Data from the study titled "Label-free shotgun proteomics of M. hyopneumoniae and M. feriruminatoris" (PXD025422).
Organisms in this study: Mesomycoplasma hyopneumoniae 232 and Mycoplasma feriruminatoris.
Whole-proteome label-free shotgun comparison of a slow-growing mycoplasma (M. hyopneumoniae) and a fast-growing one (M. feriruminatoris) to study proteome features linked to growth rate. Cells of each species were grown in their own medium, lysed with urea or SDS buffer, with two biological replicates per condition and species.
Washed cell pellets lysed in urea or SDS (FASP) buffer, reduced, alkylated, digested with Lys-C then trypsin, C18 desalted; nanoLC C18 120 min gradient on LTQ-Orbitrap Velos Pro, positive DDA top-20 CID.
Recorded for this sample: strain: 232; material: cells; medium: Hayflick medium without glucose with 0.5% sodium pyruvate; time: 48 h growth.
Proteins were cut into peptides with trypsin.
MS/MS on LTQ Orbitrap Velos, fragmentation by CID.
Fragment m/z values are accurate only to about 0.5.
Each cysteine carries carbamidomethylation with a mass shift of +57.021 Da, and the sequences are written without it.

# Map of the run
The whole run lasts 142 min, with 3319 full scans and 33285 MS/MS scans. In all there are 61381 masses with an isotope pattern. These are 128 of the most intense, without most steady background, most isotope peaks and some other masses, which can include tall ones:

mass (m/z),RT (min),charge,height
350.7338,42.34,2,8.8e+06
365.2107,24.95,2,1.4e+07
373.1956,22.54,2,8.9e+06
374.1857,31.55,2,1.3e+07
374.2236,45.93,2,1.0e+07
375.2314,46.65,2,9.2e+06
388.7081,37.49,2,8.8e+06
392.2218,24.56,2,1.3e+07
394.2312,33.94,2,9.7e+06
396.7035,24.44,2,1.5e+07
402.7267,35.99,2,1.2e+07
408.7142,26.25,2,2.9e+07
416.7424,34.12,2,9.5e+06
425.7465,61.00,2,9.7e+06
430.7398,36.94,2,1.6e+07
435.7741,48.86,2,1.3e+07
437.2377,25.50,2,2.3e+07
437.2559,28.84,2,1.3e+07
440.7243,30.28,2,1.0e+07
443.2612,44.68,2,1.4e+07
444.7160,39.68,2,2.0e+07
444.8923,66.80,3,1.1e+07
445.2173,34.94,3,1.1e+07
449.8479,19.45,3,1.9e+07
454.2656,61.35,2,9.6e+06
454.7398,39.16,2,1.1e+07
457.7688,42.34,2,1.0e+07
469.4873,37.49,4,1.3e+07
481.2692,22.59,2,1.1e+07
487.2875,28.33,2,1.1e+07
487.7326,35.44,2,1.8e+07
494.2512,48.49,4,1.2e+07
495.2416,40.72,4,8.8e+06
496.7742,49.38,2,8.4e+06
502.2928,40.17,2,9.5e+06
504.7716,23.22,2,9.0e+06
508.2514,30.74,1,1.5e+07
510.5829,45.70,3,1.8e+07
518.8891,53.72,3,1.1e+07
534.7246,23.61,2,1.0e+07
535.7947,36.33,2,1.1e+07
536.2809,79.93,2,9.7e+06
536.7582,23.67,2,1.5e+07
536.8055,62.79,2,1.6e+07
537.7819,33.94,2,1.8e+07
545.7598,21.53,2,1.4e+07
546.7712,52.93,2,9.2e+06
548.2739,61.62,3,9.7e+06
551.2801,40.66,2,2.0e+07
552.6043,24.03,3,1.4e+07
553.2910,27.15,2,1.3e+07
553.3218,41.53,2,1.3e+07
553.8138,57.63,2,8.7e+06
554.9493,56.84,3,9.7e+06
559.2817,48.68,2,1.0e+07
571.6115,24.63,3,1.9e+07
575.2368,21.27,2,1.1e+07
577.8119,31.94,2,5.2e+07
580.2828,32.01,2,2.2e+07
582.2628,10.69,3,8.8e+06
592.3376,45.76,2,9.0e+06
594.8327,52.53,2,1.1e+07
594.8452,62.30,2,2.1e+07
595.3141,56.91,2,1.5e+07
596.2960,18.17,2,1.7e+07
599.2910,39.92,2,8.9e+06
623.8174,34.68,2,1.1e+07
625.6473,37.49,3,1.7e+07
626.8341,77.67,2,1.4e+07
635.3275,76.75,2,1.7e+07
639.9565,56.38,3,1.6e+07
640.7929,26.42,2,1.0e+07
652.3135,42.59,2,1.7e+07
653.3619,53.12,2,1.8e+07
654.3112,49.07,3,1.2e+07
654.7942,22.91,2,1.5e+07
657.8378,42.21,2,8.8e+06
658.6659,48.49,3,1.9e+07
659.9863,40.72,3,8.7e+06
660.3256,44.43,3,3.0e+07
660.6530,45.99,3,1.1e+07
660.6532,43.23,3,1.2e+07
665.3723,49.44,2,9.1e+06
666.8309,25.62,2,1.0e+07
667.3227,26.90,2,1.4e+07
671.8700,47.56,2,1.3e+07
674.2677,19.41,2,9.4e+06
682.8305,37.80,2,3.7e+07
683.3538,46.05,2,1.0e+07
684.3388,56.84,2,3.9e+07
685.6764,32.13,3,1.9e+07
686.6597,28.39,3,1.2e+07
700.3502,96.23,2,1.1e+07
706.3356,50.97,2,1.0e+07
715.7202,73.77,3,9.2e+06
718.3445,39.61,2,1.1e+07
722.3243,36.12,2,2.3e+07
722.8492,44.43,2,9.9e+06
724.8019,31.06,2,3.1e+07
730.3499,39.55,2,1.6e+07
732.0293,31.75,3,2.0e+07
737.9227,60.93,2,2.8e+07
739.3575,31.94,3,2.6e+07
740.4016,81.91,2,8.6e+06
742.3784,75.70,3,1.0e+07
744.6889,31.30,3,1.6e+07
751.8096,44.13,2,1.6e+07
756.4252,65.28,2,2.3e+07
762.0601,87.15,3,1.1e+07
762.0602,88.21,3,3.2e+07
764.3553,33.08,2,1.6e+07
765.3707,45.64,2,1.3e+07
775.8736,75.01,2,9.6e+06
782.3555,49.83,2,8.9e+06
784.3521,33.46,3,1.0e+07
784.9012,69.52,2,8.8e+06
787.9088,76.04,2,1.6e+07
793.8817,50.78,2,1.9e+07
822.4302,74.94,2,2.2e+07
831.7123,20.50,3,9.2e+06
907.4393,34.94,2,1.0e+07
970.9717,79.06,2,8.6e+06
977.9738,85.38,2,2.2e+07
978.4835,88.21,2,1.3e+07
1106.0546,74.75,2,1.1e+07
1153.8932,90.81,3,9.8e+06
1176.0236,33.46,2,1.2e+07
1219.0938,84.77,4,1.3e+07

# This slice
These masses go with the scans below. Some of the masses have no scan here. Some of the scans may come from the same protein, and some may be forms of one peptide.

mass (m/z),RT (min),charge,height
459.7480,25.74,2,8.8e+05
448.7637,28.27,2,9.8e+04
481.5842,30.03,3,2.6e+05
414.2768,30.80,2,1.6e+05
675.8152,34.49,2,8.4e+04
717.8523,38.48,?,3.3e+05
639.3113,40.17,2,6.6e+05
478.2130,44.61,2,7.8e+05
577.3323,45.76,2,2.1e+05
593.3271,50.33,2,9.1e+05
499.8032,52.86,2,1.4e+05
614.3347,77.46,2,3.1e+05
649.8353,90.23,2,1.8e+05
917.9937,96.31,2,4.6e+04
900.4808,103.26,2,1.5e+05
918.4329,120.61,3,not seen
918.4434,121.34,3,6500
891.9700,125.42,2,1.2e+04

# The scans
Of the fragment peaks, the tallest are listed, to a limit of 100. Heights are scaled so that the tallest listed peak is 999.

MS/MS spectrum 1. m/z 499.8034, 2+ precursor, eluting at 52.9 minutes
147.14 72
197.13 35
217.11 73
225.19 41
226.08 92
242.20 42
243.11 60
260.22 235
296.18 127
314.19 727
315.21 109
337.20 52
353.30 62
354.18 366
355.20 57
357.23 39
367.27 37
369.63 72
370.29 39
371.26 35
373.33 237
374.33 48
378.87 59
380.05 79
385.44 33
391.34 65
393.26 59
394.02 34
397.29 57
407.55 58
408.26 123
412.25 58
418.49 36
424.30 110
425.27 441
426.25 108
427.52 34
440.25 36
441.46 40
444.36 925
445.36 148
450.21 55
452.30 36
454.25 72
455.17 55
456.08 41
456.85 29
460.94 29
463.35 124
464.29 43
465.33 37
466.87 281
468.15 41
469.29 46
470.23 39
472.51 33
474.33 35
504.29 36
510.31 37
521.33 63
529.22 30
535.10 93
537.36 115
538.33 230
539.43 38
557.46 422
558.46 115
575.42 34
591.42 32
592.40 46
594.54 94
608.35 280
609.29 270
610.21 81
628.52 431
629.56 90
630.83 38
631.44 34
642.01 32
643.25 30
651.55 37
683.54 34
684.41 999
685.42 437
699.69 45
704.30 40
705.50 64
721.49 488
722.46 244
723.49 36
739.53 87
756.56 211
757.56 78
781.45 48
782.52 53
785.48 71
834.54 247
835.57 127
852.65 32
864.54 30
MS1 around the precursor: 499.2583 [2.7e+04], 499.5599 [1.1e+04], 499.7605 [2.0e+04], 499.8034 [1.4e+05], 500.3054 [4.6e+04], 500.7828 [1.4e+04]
ID: QNQALAIIK
Estimated probability: 98%
Not ruled out: none
Ion assignments: {"147.14": "y1", "225.19": "b2-18", "226.08": "b2-17", "242.20": "y2-18", "243.11": "b2", "260.22": "y2", "354.18": "b3-17", "355.20": "b3-17 13C", "373.33": "y3", "374.33": "y3 13C", "424.30": "b4-18", "425.27": "b4-17", "426.25": "b4-17 13C", "444.36": "y4", "445.36": "y4 13C", "537.36": "b5-18", "538.33": "b5-17", "557.46": "y5", "558.46": "y5 13C", "608.35": "b6-18", "628.52": "y6", "629.56": "y6 13C", "721.49": "b7-18", "739.53": "b7 or y7-17", "756.56": "y7", "757.56": "y7 13C", "834.54": "b8-18", "835.57": "b8-18 13C"}

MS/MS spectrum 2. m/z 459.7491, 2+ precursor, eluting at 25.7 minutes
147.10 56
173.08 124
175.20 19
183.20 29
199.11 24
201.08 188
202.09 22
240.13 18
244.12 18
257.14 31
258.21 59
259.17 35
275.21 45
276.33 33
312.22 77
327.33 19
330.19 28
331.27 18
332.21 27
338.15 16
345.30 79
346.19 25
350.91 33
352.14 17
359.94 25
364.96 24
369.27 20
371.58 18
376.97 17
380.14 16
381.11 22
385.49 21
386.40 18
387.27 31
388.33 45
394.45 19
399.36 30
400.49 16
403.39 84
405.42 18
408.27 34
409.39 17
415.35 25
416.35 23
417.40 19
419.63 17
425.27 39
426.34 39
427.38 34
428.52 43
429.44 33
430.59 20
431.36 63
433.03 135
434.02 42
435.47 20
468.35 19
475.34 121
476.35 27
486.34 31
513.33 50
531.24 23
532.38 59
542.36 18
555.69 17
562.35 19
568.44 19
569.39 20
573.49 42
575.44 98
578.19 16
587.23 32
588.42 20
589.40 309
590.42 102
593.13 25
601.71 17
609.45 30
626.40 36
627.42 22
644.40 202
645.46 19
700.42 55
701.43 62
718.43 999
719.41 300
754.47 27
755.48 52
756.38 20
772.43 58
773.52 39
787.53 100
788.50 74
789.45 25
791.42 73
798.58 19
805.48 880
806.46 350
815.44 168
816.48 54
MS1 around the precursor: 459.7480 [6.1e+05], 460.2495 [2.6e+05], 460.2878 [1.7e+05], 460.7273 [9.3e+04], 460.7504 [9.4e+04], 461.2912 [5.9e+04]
ID: ISENSIQK
Estimated probability: 99%
Not ruled out: none
Ion assignments: {"147.10": "y1", "173.08": "a2", "183.20": "b2-18", "201.08": "b2", "258.21": "y2-17", "275.21": "y2", "312.22": "b3-18", "330.19": "b3", "388.33": "y3", "403.39": "y7(2+)", "475.34": "y4", "476.35": "y4 13C", "513.33": "b5-18", "531.24": "b5", "589.40": "y5", "590.42": "y5 13C", "626.40": "b6-18", "644.40": "b6", "645.46": "b6 13C", "700.42": "y6-18", "701.43": "y6-17", "718.43": "y6", "719.41": "y6 13C", "754.47": "b7-18", "755.48": "b7-17", "756.38": "b7-17 13C", "772.43": "b7", "787.53": "y7-18", "805.48": "y7", "806.46": "y7 13C"}

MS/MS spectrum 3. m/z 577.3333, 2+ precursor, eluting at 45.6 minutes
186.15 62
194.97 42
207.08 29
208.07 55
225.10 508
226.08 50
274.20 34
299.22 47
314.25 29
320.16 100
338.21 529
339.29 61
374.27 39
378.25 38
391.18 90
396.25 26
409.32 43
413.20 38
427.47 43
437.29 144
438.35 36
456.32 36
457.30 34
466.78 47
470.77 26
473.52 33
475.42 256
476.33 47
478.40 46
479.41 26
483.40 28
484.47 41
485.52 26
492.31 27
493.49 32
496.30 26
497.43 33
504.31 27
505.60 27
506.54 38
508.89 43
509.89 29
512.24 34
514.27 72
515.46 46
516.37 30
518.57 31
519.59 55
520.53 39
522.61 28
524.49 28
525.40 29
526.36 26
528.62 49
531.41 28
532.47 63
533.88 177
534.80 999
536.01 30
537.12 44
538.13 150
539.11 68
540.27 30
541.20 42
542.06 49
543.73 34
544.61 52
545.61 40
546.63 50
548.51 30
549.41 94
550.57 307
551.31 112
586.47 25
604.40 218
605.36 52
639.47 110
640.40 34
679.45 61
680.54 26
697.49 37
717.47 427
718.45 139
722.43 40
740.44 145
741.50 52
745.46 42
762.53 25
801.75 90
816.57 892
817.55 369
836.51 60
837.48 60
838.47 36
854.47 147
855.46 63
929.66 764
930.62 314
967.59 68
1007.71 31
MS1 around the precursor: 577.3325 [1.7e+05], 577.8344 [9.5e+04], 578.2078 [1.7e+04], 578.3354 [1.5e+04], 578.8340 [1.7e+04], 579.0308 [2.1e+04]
ID: SHIVLETGGLK
Estimated probability: 99%
Not ruled out: none
Ion assignments: {"207.08": "b2-18", "225.10": "b2", "299.22": "y3-18", "320.16": "b3-18", "338.21": "b3", "374.27": "y4", "409.32": "a4", "437.29": "b4", "438.35": "b4 13C", "475.42": "y5", "476.33": "y5 13C", "532.47": "b5-18", "533.88": "y10(2+)", "550.57": "b5", "604.40": "y6", "605.36": "y6 13C", "679.45": "b6", "680.54": "b6 13C", "717.47": "y7", "718.45": "y7 13C", "762.53": "b7-18", "816.57": "y8", "817.55": "y8 13C", "929.66": "y9", "930.62": "y9 13C", "1007.71": "b10"}

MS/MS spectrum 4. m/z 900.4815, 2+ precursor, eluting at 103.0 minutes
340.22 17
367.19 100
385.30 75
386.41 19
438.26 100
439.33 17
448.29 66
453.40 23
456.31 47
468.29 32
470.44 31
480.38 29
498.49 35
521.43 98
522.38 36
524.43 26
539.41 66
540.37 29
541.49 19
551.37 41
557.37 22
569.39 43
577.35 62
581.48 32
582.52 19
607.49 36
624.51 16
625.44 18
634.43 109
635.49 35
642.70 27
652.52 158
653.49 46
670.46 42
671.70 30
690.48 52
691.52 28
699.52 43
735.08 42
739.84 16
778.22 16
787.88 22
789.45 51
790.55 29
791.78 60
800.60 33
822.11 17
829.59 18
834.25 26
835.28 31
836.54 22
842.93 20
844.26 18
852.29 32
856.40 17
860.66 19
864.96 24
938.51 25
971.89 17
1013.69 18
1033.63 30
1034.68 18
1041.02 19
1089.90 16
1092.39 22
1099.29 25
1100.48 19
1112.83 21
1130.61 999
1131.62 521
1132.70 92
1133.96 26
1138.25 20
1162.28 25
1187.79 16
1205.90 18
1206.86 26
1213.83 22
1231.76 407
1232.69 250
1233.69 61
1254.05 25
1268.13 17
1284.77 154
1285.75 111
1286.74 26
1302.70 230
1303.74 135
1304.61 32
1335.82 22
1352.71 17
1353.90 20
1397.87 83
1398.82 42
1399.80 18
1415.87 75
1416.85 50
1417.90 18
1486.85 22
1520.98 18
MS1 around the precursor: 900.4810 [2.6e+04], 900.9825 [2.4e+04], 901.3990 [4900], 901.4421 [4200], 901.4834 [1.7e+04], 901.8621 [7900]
ID: ISLALATPEDVLEWSR
Estimated probability: 99%
Not ruled out: none
Ion assignments: {"367.19": "b4-18", "385.30": "b4", "386.41": "b4 13C", "448.29": "y3", "470.44": "a5", "480.38": "b5-18", "498.49": "b5", "551.37": "b6-18", "569.39": "b6", "577.35": "y4", "652.52": "b7-18", "670.46": "b7", "690.48": "y5", "691.52": "y5 13C", "789.45": "y6", "790.55": "y6 13C", "800.60": "y14(2+)", "1033.63": "y8", "1034.68": "y8 13C", "1130.61": "y9", "1131.62": "y9 13C", "1231.76": "y10", "1232.69": "y10 13C", "1284.77": "y11-18", "1285.75": "y11-18 13C", "1302.70": "y11", "1303.74": "y11 13C", "1397.87": "y12-18", "1415.87": "y12", "1416.85": "y12 13C", "1486.85": "y13"}

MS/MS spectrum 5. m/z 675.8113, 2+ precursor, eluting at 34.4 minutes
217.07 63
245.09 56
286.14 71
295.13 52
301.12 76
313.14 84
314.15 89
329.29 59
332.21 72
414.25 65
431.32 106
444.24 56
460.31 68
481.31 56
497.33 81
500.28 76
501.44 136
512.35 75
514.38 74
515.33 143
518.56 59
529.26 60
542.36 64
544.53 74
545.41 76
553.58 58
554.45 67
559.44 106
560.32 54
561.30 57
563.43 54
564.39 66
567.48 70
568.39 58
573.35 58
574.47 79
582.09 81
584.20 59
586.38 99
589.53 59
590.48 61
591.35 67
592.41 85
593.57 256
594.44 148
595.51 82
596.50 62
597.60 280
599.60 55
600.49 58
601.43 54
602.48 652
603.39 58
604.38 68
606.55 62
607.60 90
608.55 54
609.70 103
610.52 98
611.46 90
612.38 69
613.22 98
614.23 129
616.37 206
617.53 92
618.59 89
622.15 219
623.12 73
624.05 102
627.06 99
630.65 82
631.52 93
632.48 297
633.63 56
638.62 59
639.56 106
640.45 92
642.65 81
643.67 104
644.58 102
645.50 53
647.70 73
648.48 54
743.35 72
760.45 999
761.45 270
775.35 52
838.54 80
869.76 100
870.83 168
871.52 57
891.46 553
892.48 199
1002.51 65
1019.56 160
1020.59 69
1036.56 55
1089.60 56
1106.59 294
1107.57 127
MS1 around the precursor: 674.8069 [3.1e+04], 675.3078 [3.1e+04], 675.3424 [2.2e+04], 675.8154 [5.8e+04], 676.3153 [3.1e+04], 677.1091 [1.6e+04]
ID: FPSQMSGGQQQR
Estimated probability: 90%
Not ruled out: none
Ion assignments: {"314.15": "b3-18", "332.21": "b3", "414.25": "y3-17", "431.32": "y3", "460.31": "b4", "542.36": "y4-17", "559.44": "y4", "563.43": "a5", "573.35": "b5-18", "591.35": "b5", "602.48": "y11(2+)", "616.37": "y5", "617.53": "y5 13C", "760.45": "y7", "761.45": "y7 13C", "775.35": "b8-17", "891.46": "y8", "892.48": "y8 13C", "1002.51": "y9-17", "1019.56": "y9", "1089.60": "y10-17", "1106.59": "y10", "1107.57": "y10 13C"}

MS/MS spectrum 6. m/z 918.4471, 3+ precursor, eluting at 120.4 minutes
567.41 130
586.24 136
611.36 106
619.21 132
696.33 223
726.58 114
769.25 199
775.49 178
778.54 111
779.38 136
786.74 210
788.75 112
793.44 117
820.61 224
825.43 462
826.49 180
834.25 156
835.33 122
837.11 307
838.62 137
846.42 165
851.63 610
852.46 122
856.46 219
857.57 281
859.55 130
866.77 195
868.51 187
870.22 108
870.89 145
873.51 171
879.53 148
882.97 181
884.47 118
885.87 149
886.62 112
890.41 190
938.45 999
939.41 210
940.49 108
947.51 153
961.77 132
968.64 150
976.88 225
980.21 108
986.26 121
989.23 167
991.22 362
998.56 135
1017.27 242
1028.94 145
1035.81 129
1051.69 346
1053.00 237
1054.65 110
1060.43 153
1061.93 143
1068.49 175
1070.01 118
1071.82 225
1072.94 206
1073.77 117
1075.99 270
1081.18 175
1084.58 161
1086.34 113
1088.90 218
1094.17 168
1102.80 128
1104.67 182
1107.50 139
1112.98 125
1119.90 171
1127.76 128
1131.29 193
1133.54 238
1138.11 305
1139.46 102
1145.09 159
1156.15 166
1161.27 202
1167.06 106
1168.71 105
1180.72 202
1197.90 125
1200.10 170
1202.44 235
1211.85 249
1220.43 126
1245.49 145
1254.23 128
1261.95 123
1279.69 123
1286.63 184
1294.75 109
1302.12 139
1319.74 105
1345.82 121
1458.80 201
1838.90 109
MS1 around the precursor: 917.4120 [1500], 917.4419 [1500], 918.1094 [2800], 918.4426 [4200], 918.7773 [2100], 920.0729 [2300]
ID: IGREYGVDYYELNEIIEEFSSAR with an M+1 precursor
Estimated probability: 99%
Not ruled out: none
Ion assignments: {"567.41": "y5", "696.33": "y6", "769.25": "y13(2+)", "775.49": "b7", "825.43": "y7", "826.49": "y7 13C", "851.63": "b14(2+)", "890.41": "b8", "938.45": "y8", "939.41": "y8 13C", "1051.69": "y9", "1167.06": "b19(2+)", "1180.72": "y10", "1254.23": "b21(2+)", "1294.75": "y11", "1458.80": "b12"}

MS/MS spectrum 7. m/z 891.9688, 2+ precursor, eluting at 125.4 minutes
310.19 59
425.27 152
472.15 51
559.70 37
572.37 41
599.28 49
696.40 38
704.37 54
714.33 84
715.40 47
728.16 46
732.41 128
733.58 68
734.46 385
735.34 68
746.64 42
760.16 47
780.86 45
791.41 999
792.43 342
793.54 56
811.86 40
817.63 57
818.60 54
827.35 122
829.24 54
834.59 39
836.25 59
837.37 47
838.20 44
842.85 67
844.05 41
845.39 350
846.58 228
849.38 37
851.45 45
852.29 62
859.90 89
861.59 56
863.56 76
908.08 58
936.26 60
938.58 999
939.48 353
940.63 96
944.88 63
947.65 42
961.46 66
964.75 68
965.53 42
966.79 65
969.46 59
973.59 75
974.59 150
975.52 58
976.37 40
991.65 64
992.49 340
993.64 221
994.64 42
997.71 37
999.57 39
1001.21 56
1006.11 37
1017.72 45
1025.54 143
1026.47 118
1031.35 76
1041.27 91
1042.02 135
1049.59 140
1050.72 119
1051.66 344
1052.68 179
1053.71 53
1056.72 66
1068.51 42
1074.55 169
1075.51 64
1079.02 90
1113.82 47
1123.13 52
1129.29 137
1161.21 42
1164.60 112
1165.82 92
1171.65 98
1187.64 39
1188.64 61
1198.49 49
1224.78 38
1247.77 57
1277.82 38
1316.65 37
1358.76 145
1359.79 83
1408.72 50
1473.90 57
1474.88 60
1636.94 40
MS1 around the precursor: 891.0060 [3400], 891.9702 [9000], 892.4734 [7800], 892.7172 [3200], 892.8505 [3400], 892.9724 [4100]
ID: GGLFDELIFGPLVDYK
Estimated probability: 99%
Not ruled out: none
Ion assignments: {"310.19": "y2", "425.27": "y3", "704.37": "a7", "714.33": "b7-18", "732.41": "b7", "733.58": "b7 13C", "734.46": "y6", "735.34": "y6 13C", "791.41": "y7", "792.43": "y7 13C", "827.35": "b8-18", "845.39": "b8", "846.58": "b8 13C", "863.56": "y15(2+)", "938.58": "y8", "939.48": "y8 13C", "974.59": "b9-18", "975.52": "b9-18 13C", "992.49": "b9", "993.64": "b9 13C", "1049.59": "b10", "1051.66": "y9", "1052.68": "y9 13C", "1164.60": "y10", "1358.76": "b13", "1359.79": "b13 13C", "1408.72": "y12", "1473.90": "b14", "1474.88": "b14 13C", "1636.94": "b15"}

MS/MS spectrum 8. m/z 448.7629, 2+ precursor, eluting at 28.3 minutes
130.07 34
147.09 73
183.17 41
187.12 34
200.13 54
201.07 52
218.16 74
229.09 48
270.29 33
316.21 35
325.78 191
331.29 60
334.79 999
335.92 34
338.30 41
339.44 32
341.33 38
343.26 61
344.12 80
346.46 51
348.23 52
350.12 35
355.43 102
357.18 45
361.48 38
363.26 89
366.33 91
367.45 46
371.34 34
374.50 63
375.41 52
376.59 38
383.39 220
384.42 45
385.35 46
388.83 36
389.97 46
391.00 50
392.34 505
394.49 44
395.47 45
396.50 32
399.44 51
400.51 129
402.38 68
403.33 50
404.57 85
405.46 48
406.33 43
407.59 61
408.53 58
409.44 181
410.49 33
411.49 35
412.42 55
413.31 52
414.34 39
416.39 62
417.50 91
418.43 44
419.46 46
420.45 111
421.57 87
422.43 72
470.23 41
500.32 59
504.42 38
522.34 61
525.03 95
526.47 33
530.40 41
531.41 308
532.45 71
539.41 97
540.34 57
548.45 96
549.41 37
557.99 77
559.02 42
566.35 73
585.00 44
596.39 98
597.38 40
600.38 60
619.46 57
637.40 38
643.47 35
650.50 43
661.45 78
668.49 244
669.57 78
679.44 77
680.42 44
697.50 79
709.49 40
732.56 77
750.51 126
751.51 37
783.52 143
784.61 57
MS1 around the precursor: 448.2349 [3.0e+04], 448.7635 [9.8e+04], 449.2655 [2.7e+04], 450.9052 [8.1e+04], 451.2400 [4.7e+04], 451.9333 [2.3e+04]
ID: IDHSIIAK
Estimated probability: 85%
Not ruled out: none
Ion assignments: {"147.09": "y1", "229.09": "b2", "325.78": "y6-18(2+)", "331.29": "y3", "334.79": "y6(2+)", "338.30": "a3", "348.23": "b3-18", "366.33": "b3", "383.39": "y7-18(2+)", "392.34": "y7(2+)", "531.41": "y5", "532.45": "y5 13C", "566.35": "b5", "650.50": "y6-18", "661.45": "b6-18", "668.49": "y6", "669.57": "y6 13C", "679.44": "b6", "680.42": "b6 13C", "750.51": "b7", "751.51": "b7 13C", "783.52": "y7", "784.61": "y7 13C"}

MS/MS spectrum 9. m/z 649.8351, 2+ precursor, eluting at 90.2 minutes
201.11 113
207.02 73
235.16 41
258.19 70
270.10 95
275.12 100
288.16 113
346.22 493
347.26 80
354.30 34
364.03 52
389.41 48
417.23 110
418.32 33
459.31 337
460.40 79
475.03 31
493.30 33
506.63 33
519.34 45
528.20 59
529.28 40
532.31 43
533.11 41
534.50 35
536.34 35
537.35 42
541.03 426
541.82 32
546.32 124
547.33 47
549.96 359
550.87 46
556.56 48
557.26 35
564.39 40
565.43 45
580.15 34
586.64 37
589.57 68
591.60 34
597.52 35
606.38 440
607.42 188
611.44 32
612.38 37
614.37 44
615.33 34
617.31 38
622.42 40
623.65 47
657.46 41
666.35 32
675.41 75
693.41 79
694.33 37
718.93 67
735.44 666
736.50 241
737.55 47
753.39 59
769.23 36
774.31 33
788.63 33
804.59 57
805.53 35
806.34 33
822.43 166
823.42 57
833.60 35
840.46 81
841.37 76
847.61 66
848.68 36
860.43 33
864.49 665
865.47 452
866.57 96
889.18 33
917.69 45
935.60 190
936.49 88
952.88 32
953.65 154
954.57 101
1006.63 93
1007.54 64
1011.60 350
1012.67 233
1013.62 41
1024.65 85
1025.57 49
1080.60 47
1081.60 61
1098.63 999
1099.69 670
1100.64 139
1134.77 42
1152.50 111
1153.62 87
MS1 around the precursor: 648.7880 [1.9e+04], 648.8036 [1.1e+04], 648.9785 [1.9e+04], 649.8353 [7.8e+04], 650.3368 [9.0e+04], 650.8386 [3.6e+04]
ID: SLSFEEFLAQK
Estimated probability: 99%
Not ruled out: none
Ion assignments: {"201.11": "b2", "258.19": "y2-17", "270.10": "b3-18", "275.12": "y2", "288.16": "b3", "346.22": "y3", "417.23": "b4-18", "418.32": "b4-18 13C", "459.31": "y4", "460.40": "y4 13C", "546.32": "b5-18", "547.33": "b5-18 13C", "549.96": "y9(2+)", "564.39": "b5", "606.38": "y5", "607.42": "y5 13C", "675.41": "b6-18", "693.41": "b6", "694.33": "b6 13C", "735.44": "y6", "736.50": "y6 13C", "822.43": "b7-18", "823.42": "b7-18 13C", "840.46": "b7", "864.49": "y7", "865.47": "y7 13C", "1011.60": "y8", "1012.67": "y8 13C", "1024.65": "b9", "1025.57": "b9 13C", "1080.60": "y9-18", "1098.63": "y9", "1099.69": "y9 13C", "1152.50": "b10", "1153.62": "b10 13C"}

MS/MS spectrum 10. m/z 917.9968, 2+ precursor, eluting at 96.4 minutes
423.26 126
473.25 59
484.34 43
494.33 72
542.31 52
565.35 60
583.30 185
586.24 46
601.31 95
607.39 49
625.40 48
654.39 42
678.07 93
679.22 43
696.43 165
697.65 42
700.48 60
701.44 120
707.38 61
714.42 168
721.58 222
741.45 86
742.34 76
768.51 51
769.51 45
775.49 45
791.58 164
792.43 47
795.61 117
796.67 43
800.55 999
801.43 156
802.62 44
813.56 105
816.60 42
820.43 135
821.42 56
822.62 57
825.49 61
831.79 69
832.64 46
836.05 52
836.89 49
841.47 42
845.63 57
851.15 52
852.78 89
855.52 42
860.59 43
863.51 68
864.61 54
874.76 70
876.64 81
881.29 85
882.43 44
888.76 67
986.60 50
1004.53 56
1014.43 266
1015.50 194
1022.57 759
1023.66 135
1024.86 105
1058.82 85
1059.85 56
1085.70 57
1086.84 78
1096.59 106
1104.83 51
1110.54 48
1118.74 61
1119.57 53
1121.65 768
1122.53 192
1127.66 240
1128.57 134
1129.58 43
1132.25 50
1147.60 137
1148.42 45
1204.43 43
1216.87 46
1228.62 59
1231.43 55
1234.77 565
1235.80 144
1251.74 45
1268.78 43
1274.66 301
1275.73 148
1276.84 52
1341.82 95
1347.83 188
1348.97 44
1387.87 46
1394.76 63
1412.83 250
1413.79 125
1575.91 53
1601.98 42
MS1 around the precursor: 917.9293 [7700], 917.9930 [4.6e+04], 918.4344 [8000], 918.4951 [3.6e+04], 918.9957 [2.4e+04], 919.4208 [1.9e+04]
ID: ATEGEIIVDSVNLAYLK
Estimated probability: 99%
Not ruled out: none
Ion assignments: {"423.26": "y3", "494.33": "y4", "583.30": "b6-18", "601.31": "b6", "607.39": "y5", "696.43": "b7-18", "714.42": "b7", "721.58": "y6", "813.56": "b8", "820.43": "y7", "821.42": "y7 13C", "1004.53": "y9-18", "1022.57": "y9", "1023.66": "y9 13C", "1096.59": "b11-18", "1121.65": "y10", "1122.53": "y10 13C", "1228.62": "b12", "1234.77": "y11", "1235.80": "y11 13C", "1341.82": "b13", "1347.83": "y12", "1348.97": "y12 13C", "1394.76": "b14-18", "1412.83": "b14", "1413.79": "b14 13C", "1575.91": "b15"}

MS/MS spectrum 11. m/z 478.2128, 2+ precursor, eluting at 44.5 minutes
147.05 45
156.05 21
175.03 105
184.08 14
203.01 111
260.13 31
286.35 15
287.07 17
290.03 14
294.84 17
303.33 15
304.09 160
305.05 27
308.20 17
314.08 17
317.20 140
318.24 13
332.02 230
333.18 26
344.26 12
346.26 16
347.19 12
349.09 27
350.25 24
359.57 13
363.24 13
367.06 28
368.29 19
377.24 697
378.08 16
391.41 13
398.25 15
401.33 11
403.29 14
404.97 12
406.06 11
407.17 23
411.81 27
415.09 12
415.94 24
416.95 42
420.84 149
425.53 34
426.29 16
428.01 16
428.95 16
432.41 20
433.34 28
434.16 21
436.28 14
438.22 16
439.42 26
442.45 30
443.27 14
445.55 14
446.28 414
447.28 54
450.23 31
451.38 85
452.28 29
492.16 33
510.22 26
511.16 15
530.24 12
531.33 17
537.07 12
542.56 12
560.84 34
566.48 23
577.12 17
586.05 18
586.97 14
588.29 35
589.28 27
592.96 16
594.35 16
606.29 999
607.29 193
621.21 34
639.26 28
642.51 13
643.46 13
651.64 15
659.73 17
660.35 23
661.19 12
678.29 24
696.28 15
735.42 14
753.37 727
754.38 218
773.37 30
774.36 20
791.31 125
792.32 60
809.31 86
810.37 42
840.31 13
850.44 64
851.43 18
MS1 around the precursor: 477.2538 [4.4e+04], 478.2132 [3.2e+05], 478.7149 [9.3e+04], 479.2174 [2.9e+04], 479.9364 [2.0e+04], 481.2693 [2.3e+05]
ID: DSFCEGLK
Estimated probability: 99%
Not ruled out: none
Ion assignments: {"147.05": "y1", "175.03": "a2", "203.01": "b2", "260.13": "y2", "304.09": "y5(2+)", "317.20": "y3", "332.02": "b3-18", "377.24": "y6(2+)", "420.84": "y7(2+)", "446.28": "y4", "447.28": "y4 13C", "492.16": "b4-18", "510.22": "b4", "588.29": "y5-18", "606.29": "y5", "607.29": "y5 13C", "621.21": "b5-18", "639.26": "b5", "678.29": "b6-18", "753.37": "y6", "754.38": "y6 13C", "791.31": "b7-18", "792.32": "b7-18 13C", "809.31": "b7", "810.37": "b7 13C"}

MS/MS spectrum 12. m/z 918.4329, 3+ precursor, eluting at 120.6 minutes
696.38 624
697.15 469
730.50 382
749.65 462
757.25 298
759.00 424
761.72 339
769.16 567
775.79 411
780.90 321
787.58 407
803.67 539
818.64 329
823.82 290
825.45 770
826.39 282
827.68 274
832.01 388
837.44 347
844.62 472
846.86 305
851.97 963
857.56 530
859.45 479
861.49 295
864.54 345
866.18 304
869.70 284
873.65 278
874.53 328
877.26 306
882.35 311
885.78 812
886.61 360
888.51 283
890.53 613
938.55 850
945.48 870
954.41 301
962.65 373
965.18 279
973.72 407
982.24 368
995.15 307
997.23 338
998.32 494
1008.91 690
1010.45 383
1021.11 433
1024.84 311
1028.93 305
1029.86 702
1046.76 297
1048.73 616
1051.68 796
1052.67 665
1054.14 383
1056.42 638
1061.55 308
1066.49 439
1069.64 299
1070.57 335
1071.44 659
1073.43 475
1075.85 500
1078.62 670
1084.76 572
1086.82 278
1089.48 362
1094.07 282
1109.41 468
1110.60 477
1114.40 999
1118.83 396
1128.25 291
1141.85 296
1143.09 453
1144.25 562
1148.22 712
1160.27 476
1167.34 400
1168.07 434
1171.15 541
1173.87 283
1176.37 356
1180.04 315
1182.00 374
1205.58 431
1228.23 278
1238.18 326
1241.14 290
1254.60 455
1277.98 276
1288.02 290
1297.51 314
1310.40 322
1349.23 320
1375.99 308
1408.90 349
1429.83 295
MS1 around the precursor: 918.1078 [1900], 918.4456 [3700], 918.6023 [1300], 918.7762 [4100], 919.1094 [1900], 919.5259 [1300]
ID: IGREYGVDYYELN(deam)EIIEEFSSAR
Estimated probability: 85%
Not ruled out: none
Ion assignments: {"696.38": "y6", "787.58": "b13(2+)", "825.45": "y7", "826.39": "y7 13C", "851.97": "b14(2+)", "890.53": "b8", "938.55": "y8", "965.18": "b16(2+)", "1029.86": "b17(2+)", "1051.68": "y9", "1052.67": "y9 13C", "1094.07": "b18(2+)"}

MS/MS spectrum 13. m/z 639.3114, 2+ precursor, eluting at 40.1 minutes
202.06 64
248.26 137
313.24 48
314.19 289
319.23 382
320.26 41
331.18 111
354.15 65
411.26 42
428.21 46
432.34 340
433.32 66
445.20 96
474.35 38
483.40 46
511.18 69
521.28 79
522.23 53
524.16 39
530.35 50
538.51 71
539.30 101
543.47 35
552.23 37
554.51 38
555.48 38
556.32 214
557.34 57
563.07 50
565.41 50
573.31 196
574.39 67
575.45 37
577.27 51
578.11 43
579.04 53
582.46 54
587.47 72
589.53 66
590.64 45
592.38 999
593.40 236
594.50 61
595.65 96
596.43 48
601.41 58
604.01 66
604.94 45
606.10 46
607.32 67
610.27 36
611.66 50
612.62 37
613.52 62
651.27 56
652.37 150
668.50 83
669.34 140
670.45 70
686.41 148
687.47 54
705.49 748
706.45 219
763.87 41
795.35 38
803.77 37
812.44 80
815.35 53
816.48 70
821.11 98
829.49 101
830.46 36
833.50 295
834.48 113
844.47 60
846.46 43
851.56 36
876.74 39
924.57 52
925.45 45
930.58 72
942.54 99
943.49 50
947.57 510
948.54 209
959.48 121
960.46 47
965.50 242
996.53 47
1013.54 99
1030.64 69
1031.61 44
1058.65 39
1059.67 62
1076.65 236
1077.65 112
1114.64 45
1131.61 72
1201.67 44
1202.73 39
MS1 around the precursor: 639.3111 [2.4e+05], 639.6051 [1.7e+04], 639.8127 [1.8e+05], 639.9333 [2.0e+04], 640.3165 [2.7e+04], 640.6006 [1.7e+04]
ID: SNENQLCIATK
Estimated probability: 99%
Not ruled out: none
Ion assignments: {"202.06": "b2", "248.26": "y2", "313.24": "b3-18", "314.19": "b3-17", "319.23": "y3", "331.18": "b3", "428.21": "b4-17", "432.34": "y4", "433.32": "y4 13C", "445.20": "b4", "556.32": "b5-17", "557.34": "b5-17 13C", "573.31": "b5", "592.38": "y5", "593.40": "y5 13C", "669.34": "b6-17", "670.45": "b6-17 13C", "686.41": "b6", "705.49": "y6", "706.45": "y6 13C", "816.48": "y7-17", "833.50": "y7", "834.48": "y7 13C", "846.46": "b7", "930.58": "y8-17", "942.54": "b8-17", "943.49": "b8-17 13C", "947.57": "y8", "948.54": "y8 13C", "959.48": "b8", "960.46": "b8 13C", "1013.54": "b9-17", "1030.64": "b9", "1031.61": "b9 13C", "1058.65": "y9-18", "1059.67": "y9-17", "1076.65": "y9", "1077.65": "y9 13C", "1114.64": "b10-17", "1131.61": "b10"}

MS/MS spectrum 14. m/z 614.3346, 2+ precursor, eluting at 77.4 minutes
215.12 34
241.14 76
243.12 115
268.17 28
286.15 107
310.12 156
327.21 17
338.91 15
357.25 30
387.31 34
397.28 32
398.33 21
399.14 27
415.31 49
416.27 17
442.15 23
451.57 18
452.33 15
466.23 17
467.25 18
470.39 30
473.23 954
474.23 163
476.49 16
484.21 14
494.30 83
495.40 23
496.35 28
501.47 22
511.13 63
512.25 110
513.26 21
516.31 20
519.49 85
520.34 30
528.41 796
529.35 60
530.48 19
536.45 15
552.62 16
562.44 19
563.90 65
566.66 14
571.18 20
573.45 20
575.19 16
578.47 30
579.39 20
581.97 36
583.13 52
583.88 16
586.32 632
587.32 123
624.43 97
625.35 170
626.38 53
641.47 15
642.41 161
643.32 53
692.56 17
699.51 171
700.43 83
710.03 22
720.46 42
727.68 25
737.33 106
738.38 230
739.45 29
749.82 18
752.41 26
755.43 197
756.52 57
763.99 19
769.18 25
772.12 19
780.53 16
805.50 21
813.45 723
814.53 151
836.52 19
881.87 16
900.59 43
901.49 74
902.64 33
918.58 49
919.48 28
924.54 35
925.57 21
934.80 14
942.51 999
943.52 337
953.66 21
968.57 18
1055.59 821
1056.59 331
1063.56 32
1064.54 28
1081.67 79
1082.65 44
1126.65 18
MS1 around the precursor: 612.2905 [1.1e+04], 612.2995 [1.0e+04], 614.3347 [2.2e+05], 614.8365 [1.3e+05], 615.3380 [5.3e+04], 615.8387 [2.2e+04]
ID: TAIENLIYYK
Estimated probability: 99%
Not ruled out: none
Ion assignments: {"268.17": "b3-18", "286.15": "b3", "310.12": "y2", "387.31": "a4", "397.28": "b4-18", "415.31": "b4", "416.27": "b4 13C", "473.23": "y3", "474.23": "y3 13C", "512.25": "b5-17", "513.26": "b5-17 13C", "519.49": "y8-18(2+)", "528.41": "y8(2+)", "563.90": "y9(2+)", "586.32": "y4", "587.32": "y4 13C", "624.43": "b6-18", "625.35": "b6-17", "626.38": "b6-17 13C", "642.41": "b6", "643.32": "b6 13C", "699.51": "y5", "700.43": "y5 13C", "737.33": "b7-18", "738.38": "b7-17", "739.45": "b7-17 13C", "755.43": "b7", "756.52": "b7 13C", "813.45": "y6", "814.53": "y6 13C", "901.49": "b8-17", "902.64": "b8-17 13C", "918.58": "b8", "919.48": "b8 13C", "924.54": "y7-18", "925.57": "y7-18 13C", "942.51": "y7", "943.52": "y7 13C", "1055.59": "y8", "1056.59": "y8 13C", "1063.56": "b9-18", "1081.67": "b9", "1082.65": "b9 13C"}

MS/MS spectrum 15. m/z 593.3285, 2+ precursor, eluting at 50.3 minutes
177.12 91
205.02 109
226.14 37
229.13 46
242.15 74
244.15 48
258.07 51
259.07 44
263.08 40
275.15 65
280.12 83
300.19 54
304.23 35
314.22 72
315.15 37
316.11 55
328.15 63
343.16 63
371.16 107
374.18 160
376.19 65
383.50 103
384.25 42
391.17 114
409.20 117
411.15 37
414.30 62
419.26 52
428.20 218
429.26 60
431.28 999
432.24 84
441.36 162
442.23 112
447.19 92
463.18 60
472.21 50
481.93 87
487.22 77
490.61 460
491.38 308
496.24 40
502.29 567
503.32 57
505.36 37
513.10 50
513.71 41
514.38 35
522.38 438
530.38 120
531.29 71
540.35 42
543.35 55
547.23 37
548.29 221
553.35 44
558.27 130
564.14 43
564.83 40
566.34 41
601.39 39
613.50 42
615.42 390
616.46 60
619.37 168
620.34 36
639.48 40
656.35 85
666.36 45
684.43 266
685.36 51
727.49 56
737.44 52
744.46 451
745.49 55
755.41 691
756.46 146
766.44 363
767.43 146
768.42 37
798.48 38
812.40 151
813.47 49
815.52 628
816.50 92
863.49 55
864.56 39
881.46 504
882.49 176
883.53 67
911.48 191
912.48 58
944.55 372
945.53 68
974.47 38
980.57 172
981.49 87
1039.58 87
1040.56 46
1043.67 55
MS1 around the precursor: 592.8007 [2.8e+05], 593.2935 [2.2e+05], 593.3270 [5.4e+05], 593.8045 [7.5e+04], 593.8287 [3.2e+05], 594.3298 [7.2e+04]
ID: AAVEAELAGVQK
Estimated probability: 99%
Not ruled out: none
Ion assignments: {"242.15": "b3", "275.15": "y2", "343.16": "a4", "371.16": "b4", "374.18": "y3", "431.28": "y4", "432.24": "y4 13C", "442.23": "b5", "502.29": "y5", "503.32": "y5 13C", "522.38": "y10(2+)", "553.35": "b6-18", "615.42": "y6", "616.46": "y6 13C", "656.35": "a7", "666.36": "b7-18", "684.43": "b7", "685.36": "b7 13C", "737.44": "b8-18", "744.46": "y7", "745.49": "y7 13C", "755.41": "b8", "756.46": "b8 13C", "798.48": "y8-17", "812.40": "b9", "813.47": "b9 13C", "815.52": "y8", "816.50": "y8 13C", "911.48": "b10", "912.48": "b10 13C", "944.55": "y9", "945.53": "y9 13C", "1039.58": "b11", "1040.56": "b11 13C", "1043.67": "y10"}

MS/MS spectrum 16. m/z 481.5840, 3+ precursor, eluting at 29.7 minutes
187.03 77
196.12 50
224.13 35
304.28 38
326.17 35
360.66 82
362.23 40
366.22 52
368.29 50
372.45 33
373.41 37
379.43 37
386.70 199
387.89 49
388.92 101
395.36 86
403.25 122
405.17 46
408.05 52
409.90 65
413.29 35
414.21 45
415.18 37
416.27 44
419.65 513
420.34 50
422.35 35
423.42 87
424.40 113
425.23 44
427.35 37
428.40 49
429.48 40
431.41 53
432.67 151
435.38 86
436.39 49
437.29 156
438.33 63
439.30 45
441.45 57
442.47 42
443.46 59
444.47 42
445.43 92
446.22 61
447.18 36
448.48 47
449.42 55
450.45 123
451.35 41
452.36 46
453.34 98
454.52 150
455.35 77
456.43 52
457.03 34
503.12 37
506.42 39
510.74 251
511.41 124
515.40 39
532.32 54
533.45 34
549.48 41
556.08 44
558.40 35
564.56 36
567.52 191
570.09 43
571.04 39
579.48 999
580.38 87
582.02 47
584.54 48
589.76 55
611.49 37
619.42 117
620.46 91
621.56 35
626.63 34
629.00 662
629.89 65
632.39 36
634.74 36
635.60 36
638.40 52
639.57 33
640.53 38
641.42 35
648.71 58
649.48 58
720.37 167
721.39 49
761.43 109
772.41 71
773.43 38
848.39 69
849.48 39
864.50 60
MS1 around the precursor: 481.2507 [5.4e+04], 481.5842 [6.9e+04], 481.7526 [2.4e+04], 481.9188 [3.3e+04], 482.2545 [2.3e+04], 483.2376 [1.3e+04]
ID: GEVHRPETINYK
Estimated probability: 98%
Not ruled out: none
Ion assignments: {"386.70": "y9(3+)", "403.25": "b7(2+)", "419.65": "y10(3+)", "423.42": "b4", "424.40": "y3", "425.23": "y3 13C", "432.67": "y7(2+)", "510.74": "b9(2+) or y8(2+)", "567.52": "b10(2+)", "579.48": "b5 or y9(2+)", "629.00": "y10(2+)", "638.40": "y5", "864.50": "y7"}

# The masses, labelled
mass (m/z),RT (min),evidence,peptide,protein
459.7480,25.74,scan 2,ISENSIQK,rpoC
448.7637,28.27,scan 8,IDHSIIAK,rpoC
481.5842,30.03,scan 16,GEVHRPETINYK,rpoC
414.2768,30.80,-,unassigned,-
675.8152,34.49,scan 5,FPSQMSGGQQQR,ABC transporter ATP-binding protein (A0ABD4SYA1)
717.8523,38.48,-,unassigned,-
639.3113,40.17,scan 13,SNENQLCIATK,rpoC
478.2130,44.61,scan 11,DSFCEGLK,-
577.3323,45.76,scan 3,SHIVLETGGLK,rpoC
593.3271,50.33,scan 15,AAVEAELAGVQK,rpoC
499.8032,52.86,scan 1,QNQALAIIK,ABC transporter ATP-binding protein (A0ABD4SYA1)
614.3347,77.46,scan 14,TAIENLIYYK,rpoC
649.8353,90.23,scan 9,SLSFEEFLAQK,ABC transporter ATP-binding protein (A0ABD4SYA1)
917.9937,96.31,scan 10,ATEGEIIVDSVNLAYLK,ABC transporter ATP-binding protein (A0ABD4SYA1)
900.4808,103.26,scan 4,ISLALATPEDVLEWSR,rpoC
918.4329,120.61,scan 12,IGREYGVDYYELN(deam)EIIEEFSSAR,rpoC
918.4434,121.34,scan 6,IGREYGVDYYELNEIIEEFSSAR with an M+1 precursor,rpoC
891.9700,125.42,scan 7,GGLFDELIFGPLVDYK,rpoC

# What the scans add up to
- Scans 1, 5, 9 and 10: 4 peptides of ABC transporter ATP-binding protein (FEF30_02835, A0ABD4SYA1, Mesomycoplasma hyopneumoniae). These scans cover residues 15-23, 117-133, 196-207 and 284-294 of its 299 residues.
- Scans 2, 3, 4, 6, 7, 8, 12, 13, 14, 15 and 16: 10 peptides of DNA-directed RNA polymerase subunit beta' (rpoC, Q5ZZS2, Mesomycoplasma hyopneumoniae). These scans cover residues 12-47, 54-69, 80-90, 126-133, 153-173, 226-248 and 270-281 of its 1412 residues.